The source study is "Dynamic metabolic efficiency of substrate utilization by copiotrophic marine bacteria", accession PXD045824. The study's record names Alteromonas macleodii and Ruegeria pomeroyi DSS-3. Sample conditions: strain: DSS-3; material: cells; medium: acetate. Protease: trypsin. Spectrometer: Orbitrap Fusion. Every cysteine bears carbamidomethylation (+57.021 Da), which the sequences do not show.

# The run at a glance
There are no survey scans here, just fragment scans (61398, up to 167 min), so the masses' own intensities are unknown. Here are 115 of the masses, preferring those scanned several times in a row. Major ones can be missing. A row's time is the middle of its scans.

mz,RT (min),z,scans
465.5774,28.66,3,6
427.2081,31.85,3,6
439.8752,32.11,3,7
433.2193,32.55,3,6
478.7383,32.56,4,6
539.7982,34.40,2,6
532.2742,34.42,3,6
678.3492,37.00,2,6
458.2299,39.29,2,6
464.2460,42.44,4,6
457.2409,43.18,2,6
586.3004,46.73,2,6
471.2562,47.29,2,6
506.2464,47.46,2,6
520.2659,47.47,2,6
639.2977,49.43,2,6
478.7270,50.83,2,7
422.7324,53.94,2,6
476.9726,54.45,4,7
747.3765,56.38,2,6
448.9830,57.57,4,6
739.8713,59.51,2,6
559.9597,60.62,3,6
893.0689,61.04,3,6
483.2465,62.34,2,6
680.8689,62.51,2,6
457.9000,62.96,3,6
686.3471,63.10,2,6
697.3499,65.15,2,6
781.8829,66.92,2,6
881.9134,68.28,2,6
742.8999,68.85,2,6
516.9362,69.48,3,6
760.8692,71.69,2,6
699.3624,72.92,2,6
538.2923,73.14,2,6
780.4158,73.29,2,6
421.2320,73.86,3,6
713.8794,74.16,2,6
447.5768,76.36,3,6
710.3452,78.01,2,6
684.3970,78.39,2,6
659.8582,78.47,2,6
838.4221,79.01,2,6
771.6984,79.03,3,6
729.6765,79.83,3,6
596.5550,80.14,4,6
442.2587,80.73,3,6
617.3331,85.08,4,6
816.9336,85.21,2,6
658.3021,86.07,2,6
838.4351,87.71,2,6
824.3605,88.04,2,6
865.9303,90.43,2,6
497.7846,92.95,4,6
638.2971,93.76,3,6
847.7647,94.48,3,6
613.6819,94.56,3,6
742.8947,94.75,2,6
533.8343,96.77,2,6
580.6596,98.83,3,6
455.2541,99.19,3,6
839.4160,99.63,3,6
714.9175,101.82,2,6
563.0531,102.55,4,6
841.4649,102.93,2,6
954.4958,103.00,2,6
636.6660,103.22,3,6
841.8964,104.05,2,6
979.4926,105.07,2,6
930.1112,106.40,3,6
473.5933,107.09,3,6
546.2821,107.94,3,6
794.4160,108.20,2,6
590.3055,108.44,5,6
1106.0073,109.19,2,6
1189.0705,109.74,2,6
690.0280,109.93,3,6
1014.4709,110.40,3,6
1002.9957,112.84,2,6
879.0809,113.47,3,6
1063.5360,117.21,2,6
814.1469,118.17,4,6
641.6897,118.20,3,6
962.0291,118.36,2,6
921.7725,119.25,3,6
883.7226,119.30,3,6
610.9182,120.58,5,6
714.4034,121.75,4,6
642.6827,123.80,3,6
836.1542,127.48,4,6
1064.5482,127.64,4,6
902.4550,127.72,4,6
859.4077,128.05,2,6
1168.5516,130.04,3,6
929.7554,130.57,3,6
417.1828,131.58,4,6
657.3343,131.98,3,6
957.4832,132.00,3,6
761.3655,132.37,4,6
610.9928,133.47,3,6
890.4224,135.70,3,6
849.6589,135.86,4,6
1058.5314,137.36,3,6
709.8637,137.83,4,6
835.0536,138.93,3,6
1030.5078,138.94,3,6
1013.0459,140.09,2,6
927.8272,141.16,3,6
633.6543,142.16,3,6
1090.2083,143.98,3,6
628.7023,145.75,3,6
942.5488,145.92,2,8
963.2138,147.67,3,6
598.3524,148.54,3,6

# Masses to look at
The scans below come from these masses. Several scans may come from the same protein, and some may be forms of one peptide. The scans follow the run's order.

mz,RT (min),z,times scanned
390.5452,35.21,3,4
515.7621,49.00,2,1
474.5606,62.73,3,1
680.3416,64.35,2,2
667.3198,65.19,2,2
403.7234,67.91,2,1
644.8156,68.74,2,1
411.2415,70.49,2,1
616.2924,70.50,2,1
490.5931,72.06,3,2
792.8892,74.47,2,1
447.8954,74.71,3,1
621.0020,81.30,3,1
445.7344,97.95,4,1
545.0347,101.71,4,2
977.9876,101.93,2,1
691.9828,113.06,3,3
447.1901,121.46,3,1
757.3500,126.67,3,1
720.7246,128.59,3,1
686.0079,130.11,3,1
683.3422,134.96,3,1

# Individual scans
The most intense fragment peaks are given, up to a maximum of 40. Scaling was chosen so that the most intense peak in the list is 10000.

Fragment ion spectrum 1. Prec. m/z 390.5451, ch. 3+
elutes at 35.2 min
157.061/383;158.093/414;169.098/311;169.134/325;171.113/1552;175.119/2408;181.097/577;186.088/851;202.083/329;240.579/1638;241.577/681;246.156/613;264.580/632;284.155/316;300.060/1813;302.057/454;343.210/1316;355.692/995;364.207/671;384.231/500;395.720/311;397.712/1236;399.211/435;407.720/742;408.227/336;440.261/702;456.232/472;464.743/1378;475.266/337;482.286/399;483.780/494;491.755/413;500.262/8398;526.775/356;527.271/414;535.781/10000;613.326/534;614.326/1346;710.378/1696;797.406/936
Fragment ions: y10^2+ (535.78), y9^2+ (500.26), y1 (175.12), y6-17 (710.38), b2 (171.11), y8^2+ (464.74), y3 (343.21), y6-17^2+ (355.69), y7-17 (797.41), int. AN (186.09), y7^2+ (407.72), y6^2+ (364.21), y2 (246.16), y5-17 (613.33), y8-17^2+ (456.23), y7-17^2+ (399.21), y1-17 (158.09), y10-17^2+ (527.27), y4-17 (482.29), y10-18^2+ (526.78), int. NS (202.08), int. PA (169.10)
Assignment: VAANSPMRPAR, probability 0.99

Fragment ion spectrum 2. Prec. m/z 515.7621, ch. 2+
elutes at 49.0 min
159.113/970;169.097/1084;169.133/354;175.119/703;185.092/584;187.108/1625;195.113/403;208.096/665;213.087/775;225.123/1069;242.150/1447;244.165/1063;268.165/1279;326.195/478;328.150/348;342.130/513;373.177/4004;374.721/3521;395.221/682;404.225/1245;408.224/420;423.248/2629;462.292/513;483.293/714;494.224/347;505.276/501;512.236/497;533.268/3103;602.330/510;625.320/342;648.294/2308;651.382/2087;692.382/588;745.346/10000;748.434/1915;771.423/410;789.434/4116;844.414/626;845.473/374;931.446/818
Fragment ions: y7 (745.35), y7^2+ (373.18), y5 (533.27), y6 (648.29), b2 (187.11), b3-18 (268.17), y4 (404.23), b2-18 (169.10), a2 (159.11), y9 (931.45), int. PD (213.09), y1 (175.12), y8 (844.41), int. PD-28 (185.09), int. PDE (342.13)
Assignment: VSVPDEASAR, probability 0.99

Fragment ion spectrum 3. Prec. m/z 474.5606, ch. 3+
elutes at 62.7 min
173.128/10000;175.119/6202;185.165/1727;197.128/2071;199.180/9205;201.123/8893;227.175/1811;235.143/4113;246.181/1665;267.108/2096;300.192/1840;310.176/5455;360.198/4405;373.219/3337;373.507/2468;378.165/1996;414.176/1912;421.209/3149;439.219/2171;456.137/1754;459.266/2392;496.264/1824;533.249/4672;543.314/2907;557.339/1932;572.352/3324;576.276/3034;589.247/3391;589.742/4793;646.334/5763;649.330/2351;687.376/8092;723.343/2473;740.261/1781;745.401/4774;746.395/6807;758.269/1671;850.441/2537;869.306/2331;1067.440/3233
Fragment ions: a2 (199.18), y2 (310.18), y9-17^2+ (589.74), y9-18^2+ (589.25), y8 (1067.44), y3-18 (421.21), y4 (576.28), y5 (723.34), y3 (439.22), int. FHE (414.18), b2 (227.18)
Assignment: ILQDNDFHEYK, probability 0.99
Likely co-fragmented peptide: SLVLCPTR (2+, m/z 473.26): y1 (175.12), b2 (201.12), b3 (300.19), y3 (373.22), y4 (533.25), y5 (646.33), y6 (745.40)

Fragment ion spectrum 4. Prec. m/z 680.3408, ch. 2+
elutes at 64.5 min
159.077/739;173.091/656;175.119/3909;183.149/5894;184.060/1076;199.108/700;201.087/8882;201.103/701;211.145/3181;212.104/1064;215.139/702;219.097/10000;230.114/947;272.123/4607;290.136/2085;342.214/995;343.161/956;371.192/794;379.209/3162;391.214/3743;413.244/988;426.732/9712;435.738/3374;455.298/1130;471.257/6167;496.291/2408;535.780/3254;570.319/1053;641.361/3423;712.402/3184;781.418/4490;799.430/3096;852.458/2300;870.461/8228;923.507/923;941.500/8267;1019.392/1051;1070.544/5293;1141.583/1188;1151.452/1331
Fragment ions: y2 (219.10), b10-18^2+ (426.73), y2-18 (201.09), b11 (941.50), b10 (870.46), b11^2+ (471.26), b12 (1070.54), y3-18 (272.12), b9-18 (781.42), b9-18^2+ (391.21), b7 (641.36), b10^2+ (435.74), b12^2+ (535.78), b8 (712.40), b9 (799.43), b10-18 (852.46), y3 (290.14), b13 (1141.58), b5 (455.30), int. AAS-18 (212.10), b6 (570.32), b4 (342.21), int. AAEA (343.16), int. AAS (230.11), b11-18 (923.51), int. AALD (371.19), int. AS (159.08)
Assignment: KAAALDAASAAEAAE, probability 0.99

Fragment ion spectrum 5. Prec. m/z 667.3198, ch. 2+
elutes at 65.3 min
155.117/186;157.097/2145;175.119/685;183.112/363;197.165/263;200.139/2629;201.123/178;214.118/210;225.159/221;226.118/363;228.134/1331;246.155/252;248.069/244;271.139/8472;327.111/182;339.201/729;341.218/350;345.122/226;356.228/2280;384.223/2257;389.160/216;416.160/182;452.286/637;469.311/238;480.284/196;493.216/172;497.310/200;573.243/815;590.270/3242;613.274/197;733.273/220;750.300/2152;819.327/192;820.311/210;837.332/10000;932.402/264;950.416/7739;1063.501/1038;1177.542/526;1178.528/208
Fragment ions: y7 (837.33), b3 (271.14), y8 (950.42), y5 (590.27), int. NI-28 (200.14), a4 (356.23), b4 (384.22), y6 (750.30), b2 (157.10), int. NI (228.13), y9 (1063.50), y5-17 (573.24), y1 (175.12), y10 (1177.54), int. IS-18 (183.11), int. NII (341.22), y8-18 (932.40), y2 (246.16), int. SC (248.07), a5 (469.31), int. SCP (345.12), y6-17 (733.27), y3-17 (389.16), int. VN (214.12), y7-17 (820.31), b5 (497.31), b5-17 (480.28), y7-18 (819.33), int. SCP-18 (327.11), int. PSCA (416.16), int. IS (201.12), y4 (493.22)
Assignment: GVNIISCPSCAR, probability 0.99

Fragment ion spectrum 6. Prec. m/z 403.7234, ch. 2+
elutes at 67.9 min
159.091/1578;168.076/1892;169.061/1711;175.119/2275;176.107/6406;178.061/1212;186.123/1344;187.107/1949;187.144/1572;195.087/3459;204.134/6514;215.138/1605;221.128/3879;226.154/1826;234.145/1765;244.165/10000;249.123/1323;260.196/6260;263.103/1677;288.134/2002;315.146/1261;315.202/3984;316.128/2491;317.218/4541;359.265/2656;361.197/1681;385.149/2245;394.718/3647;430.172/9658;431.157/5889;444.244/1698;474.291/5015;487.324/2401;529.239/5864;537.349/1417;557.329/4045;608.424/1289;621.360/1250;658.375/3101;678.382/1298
Fragment ions: b4-18 (430.17), y2 (260.20), b4-17 (431.16), b5-18 (529.24), y4 (474.29), parent-18^2+ (394.72), y3 (359.27), b3-17 (316.13), b2-18 (168.08), b2-17 (169.06), y6 (678.38), b3-18 (315.15), y5 (621.36)
Assignment: QGFDVIK, probability 0.99

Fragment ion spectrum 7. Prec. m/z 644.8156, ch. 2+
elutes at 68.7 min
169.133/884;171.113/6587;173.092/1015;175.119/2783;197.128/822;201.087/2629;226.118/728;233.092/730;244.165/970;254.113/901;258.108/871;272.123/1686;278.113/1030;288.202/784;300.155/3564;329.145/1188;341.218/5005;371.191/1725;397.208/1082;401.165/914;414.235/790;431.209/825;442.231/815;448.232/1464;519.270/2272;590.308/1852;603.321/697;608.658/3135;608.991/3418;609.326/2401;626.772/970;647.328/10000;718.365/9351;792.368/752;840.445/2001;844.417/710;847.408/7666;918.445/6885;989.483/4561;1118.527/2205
Fragment ions: y6 (647.33), y7 (718.37), y8 (847.41), y9 (918.45), b2 (171.11), y10 (989.48), b3 (300.16), y1 (175.12), int. EA (201.09), y4 (519.27), y11 (1118.53), y5 (590.31), b4 (371.19), int. EAA (272.12), y3 (448.23), int. AEAG (329.15), int. EA-28 (173.09), int. EAAE (401.17), int. EAA-18 (254.11), int. EAG (258.11), y3-17 (431.21), b5 (442.23), a5 (414.24), y2 (288.20)
Assignment: GIEAAEAGAACLR, probability 0.99

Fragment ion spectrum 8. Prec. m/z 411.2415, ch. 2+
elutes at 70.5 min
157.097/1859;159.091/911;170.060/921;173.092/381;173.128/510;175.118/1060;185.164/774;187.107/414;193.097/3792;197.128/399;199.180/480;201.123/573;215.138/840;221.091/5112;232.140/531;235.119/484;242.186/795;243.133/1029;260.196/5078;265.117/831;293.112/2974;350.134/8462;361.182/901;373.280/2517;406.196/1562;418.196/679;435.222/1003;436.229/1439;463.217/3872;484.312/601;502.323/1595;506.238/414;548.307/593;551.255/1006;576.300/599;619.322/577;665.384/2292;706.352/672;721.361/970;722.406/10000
Fragment ions: y6 (722.41), int. GYE (350.13), y2 (260.20), int. GYEI (463.22), y3 (373.28), y5 (665.38), b2 (157.10), y4 (502.32), int. YEI (406.20), y2-18 (242.19), y4-18 (484.31)
Assignment: VGYEILK, probability 0.99

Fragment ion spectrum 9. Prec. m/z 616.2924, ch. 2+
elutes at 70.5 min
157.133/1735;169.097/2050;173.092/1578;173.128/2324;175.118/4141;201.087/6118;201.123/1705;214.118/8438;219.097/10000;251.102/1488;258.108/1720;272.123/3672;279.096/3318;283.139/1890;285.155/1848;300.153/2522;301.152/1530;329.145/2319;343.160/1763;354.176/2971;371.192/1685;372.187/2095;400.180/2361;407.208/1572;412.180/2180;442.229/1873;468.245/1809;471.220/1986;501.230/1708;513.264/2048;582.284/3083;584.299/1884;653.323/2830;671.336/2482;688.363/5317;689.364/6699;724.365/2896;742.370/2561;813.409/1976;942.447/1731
Relative to scan 4, the neutral mass is about 128.10 Da lighter. Recurring here: that scan's y2. Shifted by that mass: scan 4's b4 to 214.12 (b3 here), b6 to 442.23 (b5 here), b7 to 513.26 (b6 here), b8 to 584.30 (b7 here), b9 to 671.34 (b8 here).
Fragment ions: y2 (219.10), b3 (214.12), y2-18 (201.09), y3-18 (272.12), b9-18 (724.37), b8-18 (653.32), b9 (742.37), int. ALD (300.15), b8 (671.34), b6 (513.26), b10 (813.41), b7 (584.30), b5 (442.23), int. AAEA (343.16), b11 (942.45), int. DAA (258.11), int. AALD (371.19), int. AASA (301.15)
Assignment: AAALDAASAAEAAE, probability 0.99

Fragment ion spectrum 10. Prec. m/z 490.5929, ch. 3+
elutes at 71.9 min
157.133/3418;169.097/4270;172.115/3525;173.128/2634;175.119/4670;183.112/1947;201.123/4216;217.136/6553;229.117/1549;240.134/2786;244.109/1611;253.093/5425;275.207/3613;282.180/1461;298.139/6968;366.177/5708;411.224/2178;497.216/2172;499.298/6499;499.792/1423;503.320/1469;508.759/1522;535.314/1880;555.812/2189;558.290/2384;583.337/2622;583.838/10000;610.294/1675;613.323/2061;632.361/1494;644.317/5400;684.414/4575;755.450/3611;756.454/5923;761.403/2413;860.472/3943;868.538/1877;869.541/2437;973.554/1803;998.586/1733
Fragment ions: a2 (217.14), int. IDH (366.18), y7 (860.47), y2 (275.21), y6 (761.40), y9^2+ (555.81), b4 (497.22), y10^2+ (613.32), y8 (973.55), b5 (610.29), y5 (632.36), y4 (503.32)
Assignment: MIDHIVEEVEKK, probability 0.99

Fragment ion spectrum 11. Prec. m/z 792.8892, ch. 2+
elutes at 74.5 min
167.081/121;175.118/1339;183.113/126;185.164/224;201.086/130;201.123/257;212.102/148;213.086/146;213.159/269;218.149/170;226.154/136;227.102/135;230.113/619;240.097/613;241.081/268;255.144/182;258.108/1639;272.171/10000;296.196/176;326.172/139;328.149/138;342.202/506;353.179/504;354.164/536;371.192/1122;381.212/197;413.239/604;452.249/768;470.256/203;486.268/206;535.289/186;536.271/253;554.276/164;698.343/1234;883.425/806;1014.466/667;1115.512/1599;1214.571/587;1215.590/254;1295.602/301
Fragment ions: y2 (272.17), b2 (258.11), y10 (1115.51), y1 (175.12), y6 (698.34), b3 (371.19), y8 (883.43), b4-18 (452.25), y9 (1014.47), a2 (230.11), b2-18 (240.10), y11 (1214.57), b3-17 (354.16), int. EIV (342.20), b3-18 (353.18), int. IV (213.16), b2-17 (241.08), int. VT (201.12), int. IV-28 (185.16), y4 (486.27), b4 (470.26), y2-17 (255.14), b5-17 (554.28), int. PD (213.09), int. VT-18 (183.11)
Assignment: QEIVTMGQPDVDPR, probability 0.99

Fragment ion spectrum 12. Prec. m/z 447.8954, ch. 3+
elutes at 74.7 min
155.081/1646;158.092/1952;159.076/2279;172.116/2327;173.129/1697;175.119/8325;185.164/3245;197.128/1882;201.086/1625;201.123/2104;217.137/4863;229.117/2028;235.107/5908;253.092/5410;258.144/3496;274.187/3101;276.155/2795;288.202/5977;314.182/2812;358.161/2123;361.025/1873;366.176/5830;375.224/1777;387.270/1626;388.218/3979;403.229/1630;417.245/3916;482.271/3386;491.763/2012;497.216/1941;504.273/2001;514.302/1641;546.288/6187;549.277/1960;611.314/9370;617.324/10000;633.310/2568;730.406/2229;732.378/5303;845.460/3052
Relative to scan 10, this peptide measures about 128.09 Da lighter. Shared peaks include that scan's b4. Shifted by that mass, divided by the ion's charge: that scan's y4 to 375.22 (y3 here), y6 to 633.31 (y5 here), y7 to 732.38 (y6 here), y8 to 845.46 (y7 here), y9^2+ to 491.76 (y8^2+ here).
Fragment ions: int. IDH (366.18), y6 (732.38), a2 (217.14), y2-18 (258.14), y7 (845.46), y2 (276.16), y5 (633.31), int. VEE (358.16), y8^2+ (491.76), y9^2+ (549.28), b4 (497.22), y3 (375.22)
Assignment: MIDHIVEEVEK, probability 0.99

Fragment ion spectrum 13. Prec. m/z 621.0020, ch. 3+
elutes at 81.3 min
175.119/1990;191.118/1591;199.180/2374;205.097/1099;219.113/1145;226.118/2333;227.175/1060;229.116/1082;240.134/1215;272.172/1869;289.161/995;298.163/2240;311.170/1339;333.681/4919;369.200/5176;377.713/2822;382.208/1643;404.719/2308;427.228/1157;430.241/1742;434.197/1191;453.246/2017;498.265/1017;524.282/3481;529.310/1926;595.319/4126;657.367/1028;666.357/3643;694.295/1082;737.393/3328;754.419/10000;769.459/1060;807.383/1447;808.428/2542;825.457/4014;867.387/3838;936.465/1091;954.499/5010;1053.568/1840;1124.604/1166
Fragment ions: y7 (754.42), y7-17^2+ (369.20), y9 (954.50), b8 (595.32), y8 (825.46), b9 (666.36), b7 (524.28), b10 (737.39), y7^2+ (377.71), b11 (808.43), int. PQ (226.12), y8-17^2+ (404.72), b6 (453.25), y1 (175.12), y5 (529.31), y2 (272.17), y10 (1053.57), y4 (430.24), b5 (382.21), b4 (311.17), b3 (240.13), y11 (1124.60), int. VE (229.12), y6 (657.37)
Assignment: PAAAAAAAAAAVEAPQVSAPR, probability 0.99

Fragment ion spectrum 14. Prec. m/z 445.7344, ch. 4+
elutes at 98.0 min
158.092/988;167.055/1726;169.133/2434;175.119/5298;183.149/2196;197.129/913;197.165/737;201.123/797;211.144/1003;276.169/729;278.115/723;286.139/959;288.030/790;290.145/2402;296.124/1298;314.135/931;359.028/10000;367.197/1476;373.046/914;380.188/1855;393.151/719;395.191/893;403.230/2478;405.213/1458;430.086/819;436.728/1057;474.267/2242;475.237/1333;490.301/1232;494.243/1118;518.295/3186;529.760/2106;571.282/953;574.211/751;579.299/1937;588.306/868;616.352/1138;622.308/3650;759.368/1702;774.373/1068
Fragment ions: y1 (175.12), y4 (622.31), y8^2+ (529.76), y9^2+ (579.30), y5^2+ (380.19), y5 (759.37), y3 (475.24), b3-18 (296.12), y7^2+ (494.24), y6^2+ (436.73), y1-17 (158.09), a3 (286.14), b3 (314.14), b4-18 (395.19)
Assignment: ESPVPIVADIHFHYR, probability 0.99

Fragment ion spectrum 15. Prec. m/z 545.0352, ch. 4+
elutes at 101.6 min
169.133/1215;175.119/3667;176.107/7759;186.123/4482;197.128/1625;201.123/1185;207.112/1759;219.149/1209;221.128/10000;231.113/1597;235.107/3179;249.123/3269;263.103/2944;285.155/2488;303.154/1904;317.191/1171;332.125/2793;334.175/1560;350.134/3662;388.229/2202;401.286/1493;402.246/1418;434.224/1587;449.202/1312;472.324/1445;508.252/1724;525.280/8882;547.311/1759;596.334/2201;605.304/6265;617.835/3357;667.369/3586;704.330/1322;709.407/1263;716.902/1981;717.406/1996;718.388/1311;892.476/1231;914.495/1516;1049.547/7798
Fragment ions: a2 (221.13), y10 (1049.55), int. GK (186.12), y1 (175.12), int. FDS (350.13), y13^2+ (667.37), y12^2+ (617.84), b2 (249.12), int. SF (235.11), int. FD (263.10), int. FDS-18 (332.13), y4 (388.23), y14^2+ 13C (717.41), y14^2+ (716.90), int. SF-28 (207.11), b2-18 (231.11), int. SFV (334.18), int. DSFV (449.20), y7 (709.41), y3 (317.19)
Assignment: FTFDSFVVGKPNELAHAAAR, probability 0.99

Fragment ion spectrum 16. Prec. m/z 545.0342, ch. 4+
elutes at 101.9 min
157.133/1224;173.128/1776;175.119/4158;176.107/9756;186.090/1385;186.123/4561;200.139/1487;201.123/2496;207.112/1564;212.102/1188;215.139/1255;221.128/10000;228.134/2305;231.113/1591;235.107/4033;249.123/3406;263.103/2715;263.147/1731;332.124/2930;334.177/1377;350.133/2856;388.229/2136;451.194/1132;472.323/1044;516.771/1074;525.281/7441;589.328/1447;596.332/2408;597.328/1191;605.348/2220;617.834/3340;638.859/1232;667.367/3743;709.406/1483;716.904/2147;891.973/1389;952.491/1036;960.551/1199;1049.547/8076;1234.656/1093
Same precursor as scan 15 and at about the same time. Recurring here: scan 15's b2, y1, y4, y7, y10, y12^2+, y13^2+ and y14^2+.
Fragment ions: a2 (221.13), y10 (1049.55), y5 (525.28), int. GK (186.12), y1 (175.12), int. SF (235.11), y13^2+ (667.37), b2 (249.12), y12^2+ (617.83), int. FDS-18 (332.12), int. FDS (350.13), int. FD (263.10), y14^2+ (716.90), y4 (388.23), y5^2+ (263.15), b2-18 (231.11), int. SF-28 (207.11), y7 (709.41), y11^2+ (589.33), int. SFV (334.18), int. PN (212.10), y12 (1234.66), y9 (952.49)
Assignment: FTFDSFVVGKPNELAHAAAR, probability 0.99

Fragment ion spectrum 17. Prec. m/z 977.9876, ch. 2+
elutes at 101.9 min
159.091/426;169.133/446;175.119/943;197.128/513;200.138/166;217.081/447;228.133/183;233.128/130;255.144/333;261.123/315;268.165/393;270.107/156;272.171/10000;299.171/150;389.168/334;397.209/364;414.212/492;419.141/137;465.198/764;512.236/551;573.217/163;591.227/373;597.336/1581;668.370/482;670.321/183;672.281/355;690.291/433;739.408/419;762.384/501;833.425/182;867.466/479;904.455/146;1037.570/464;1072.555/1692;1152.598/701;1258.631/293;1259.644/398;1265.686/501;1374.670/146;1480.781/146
Fragment ions: y2 (272.17), y5 (597.34), y1 (175.12), y11 (1152.60), y12 (1265.69), y6 (668.37), y8 (867.47), y10 (1037.57), int. TD (217.08), b7 (690.29), y7 (739.41), b6 (591.23), int. APLD (397.21), b7-18 (672.28), b4 (389.17), y2-17 (255.14), b6-18 (573.22), b3-18 (270.11), int. GLQ (299.17), int. DTSD (419.14)
Assignment: ATDTSDVLDGLQAAPLDPR, probability 0.99

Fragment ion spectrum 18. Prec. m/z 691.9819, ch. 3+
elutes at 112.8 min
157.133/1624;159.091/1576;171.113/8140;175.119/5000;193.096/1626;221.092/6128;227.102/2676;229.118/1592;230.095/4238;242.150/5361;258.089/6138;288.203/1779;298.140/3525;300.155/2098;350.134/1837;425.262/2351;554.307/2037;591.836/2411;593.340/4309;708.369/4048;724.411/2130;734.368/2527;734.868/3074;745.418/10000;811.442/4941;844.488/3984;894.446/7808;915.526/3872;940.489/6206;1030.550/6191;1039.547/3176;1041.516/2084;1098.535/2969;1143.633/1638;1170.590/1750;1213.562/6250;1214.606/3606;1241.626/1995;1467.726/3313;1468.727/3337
Fragment ions: y8 (940.49), b2 (221.09), y1 (175.12), y7 (811.44), int. PEA (298.14), y13 13C (1468.73), y13 (1467.73), y9 (1039.55), y13^2+ 13C (734.87), y13^2+ (734.37), y3 (425.26), y6 (724.41), int. GLE (300.16), y4 (554.31), y11 (1241.63), b3 (350.13), y2 (288.20), y10 (1170.59), a2 (193.10)
Assignment: YGEPCPEAMVESGLEHIR, probability 0.99

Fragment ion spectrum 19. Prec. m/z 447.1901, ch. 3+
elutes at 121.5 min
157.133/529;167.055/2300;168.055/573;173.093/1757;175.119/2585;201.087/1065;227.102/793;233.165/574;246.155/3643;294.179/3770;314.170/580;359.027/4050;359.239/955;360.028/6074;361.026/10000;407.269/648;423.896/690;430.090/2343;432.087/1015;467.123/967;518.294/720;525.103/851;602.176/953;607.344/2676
Fragment ions: none
Assignment: no peptide assigned

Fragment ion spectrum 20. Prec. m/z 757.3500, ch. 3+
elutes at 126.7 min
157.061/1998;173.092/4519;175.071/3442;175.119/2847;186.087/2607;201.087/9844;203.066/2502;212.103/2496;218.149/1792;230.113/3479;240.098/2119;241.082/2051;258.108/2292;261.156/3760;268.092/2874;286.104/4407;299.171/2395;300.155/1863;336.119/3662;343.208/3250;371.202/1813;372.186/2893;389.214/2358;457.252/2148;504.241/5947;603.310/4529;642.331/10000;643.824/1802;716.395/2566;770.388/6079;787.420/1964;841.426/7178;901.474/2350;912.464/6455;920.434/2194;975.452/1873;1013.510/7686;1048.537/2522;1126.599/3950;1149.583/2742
Fragment ions: y4 (504.24), y5 (603.31), b3-18 (286.10), y2 (261.16), a2 (175.07), y3-17 (372.19), y10 (1149.58), y6 (716.40), y9 (1048.54), b2 (203.07), int. NAL (299.17), y3 (389.21), y8 (901.47), y7 (787.42), y16-17^2+ (975.45), y3-18 (371.20), y11^2+ (643.82)
Assignment: DSTQEEFFHTFNALVDQNK, probability 0.99

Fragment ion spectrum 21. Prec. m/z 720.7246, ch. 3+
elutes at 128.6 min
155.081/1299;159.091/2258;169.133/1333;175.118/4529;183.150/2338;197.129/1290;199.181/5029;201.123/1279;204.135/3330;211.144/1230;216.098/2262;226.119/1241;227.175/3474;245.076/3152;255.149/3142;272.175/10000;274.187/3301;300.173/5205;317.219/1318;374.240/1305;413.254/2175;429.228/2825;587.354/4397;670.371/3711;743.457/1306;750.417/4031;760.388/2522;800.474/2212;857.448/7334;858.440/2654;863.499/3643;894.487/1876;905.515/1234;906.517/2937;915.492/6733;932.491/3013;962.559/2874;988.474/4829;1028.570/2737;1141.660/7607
Fragment ions: b10 (988.47), y7 (587.35), y8 (750.42), y9 (863.50), y2 (204.14), y10 (962.56), y3 (317.22), y4 (374.24)
Assignment: VSEGGPVTFNPLVLYGGVGLGK, probability 0.90

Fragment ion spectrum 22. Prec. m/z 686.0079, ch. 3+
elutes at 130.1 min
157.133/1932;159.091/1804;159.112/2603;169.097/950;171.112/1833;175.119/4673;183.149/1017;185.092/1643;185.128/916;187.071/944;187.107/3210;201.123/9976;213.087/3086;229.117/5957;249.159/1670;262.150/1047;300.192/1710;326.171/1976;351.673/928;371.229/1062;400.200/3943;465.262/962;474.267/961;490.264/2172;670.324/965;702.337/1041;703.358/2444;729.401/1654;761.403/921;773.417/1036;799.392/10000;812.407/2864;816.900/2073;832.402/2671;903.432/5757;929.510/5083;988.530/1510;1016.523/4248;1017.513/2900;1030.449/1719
Fragment ions: none
Assignment: unassigned

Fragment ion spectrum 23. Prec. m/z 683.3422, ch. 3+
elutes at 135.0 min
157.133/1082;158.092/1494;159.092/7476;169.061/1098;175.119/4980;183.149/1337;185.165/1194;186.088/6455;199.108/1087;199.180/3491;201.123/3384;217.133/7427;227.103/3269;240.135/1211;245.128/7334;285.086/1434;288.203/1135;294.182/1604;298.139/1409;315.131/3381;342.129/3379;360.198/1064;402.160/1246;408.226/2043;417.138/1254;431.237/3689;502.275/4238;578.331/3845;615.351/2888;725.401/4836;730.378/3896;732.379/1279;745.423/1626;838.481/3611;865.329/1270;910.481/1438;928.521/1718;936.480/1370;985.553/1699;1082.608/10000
Fragment ions: none
Assignment: no confident match

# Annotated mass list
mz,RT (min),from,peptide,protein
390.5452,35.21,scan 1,VAANSPMRPAR,dnaA
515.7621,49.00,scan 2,VSVPDEASAR,ispG
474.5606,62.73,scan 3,ILQDNDFHEYK,ispG
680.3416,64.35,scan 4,KAAALDAASAAEAAE,ispG
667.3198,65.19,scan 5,GVNIISCPSCAR,ispG
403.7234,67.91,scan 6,QGFDVIK,ispG
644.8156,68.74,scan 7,GIEAAEAGAACLR,ispG
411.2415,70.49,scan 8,VGYEILK,ispG
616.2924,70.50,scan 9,AAALDAASAAEAAE,ispG
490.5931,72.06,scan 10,MIDHIVEEVEKK,ispG
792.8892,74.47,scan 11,QEIVTMGQPDVDPR,trhO
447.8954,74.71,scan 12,MIDHIVEEVEK,ispG
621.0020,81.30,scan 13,PAAAAAAAAAAVEAPQVSAPR,dnaA
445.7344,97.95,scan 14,ESPVPIVADIHFHYR,ispG
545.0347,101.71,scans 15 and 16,FTFDSFVVGKPNELAHAAAR,dnaA
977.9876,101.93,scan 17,ATDTSDVLDGLQAAPLDPR,dnaA
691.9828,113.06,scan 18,YGEPCPEAMVESGLEHIR,ispG
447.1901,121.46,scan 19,not assigned,-
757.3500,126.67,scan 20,DSTQEEFFHTFNALVDQNK,dnaA
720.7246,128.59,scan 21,VSEGGPVTFNPLVLYGGVGLGK,dnaA
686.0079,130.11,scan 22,not assigned,-
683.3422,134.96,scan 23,not assigned,-

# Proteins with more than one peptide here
- Scans 1, 13, 15, 16, 17, 20 and 21: 6 peptides of Chromosomal replication initiator protein DnaA (dnaA, Q5LWV4). These scans cover residues 78-88, 92-151, 153-174 and 240-258 of its 468 residues.
- Scans 2, 3, 4, 5, 6, 7, 8, 9, 10, 12, 14 and 18: 12 peptides of 4-hydroxy-3-methylbut-2-en-1-yl diphosphate synthase (flavodoxin) (ispG, Q5LQ99). These scans cover residues 66-75, 83-97, 99-111, 154-182, 255-261, 269-287 and 350-375 of its 375 residues.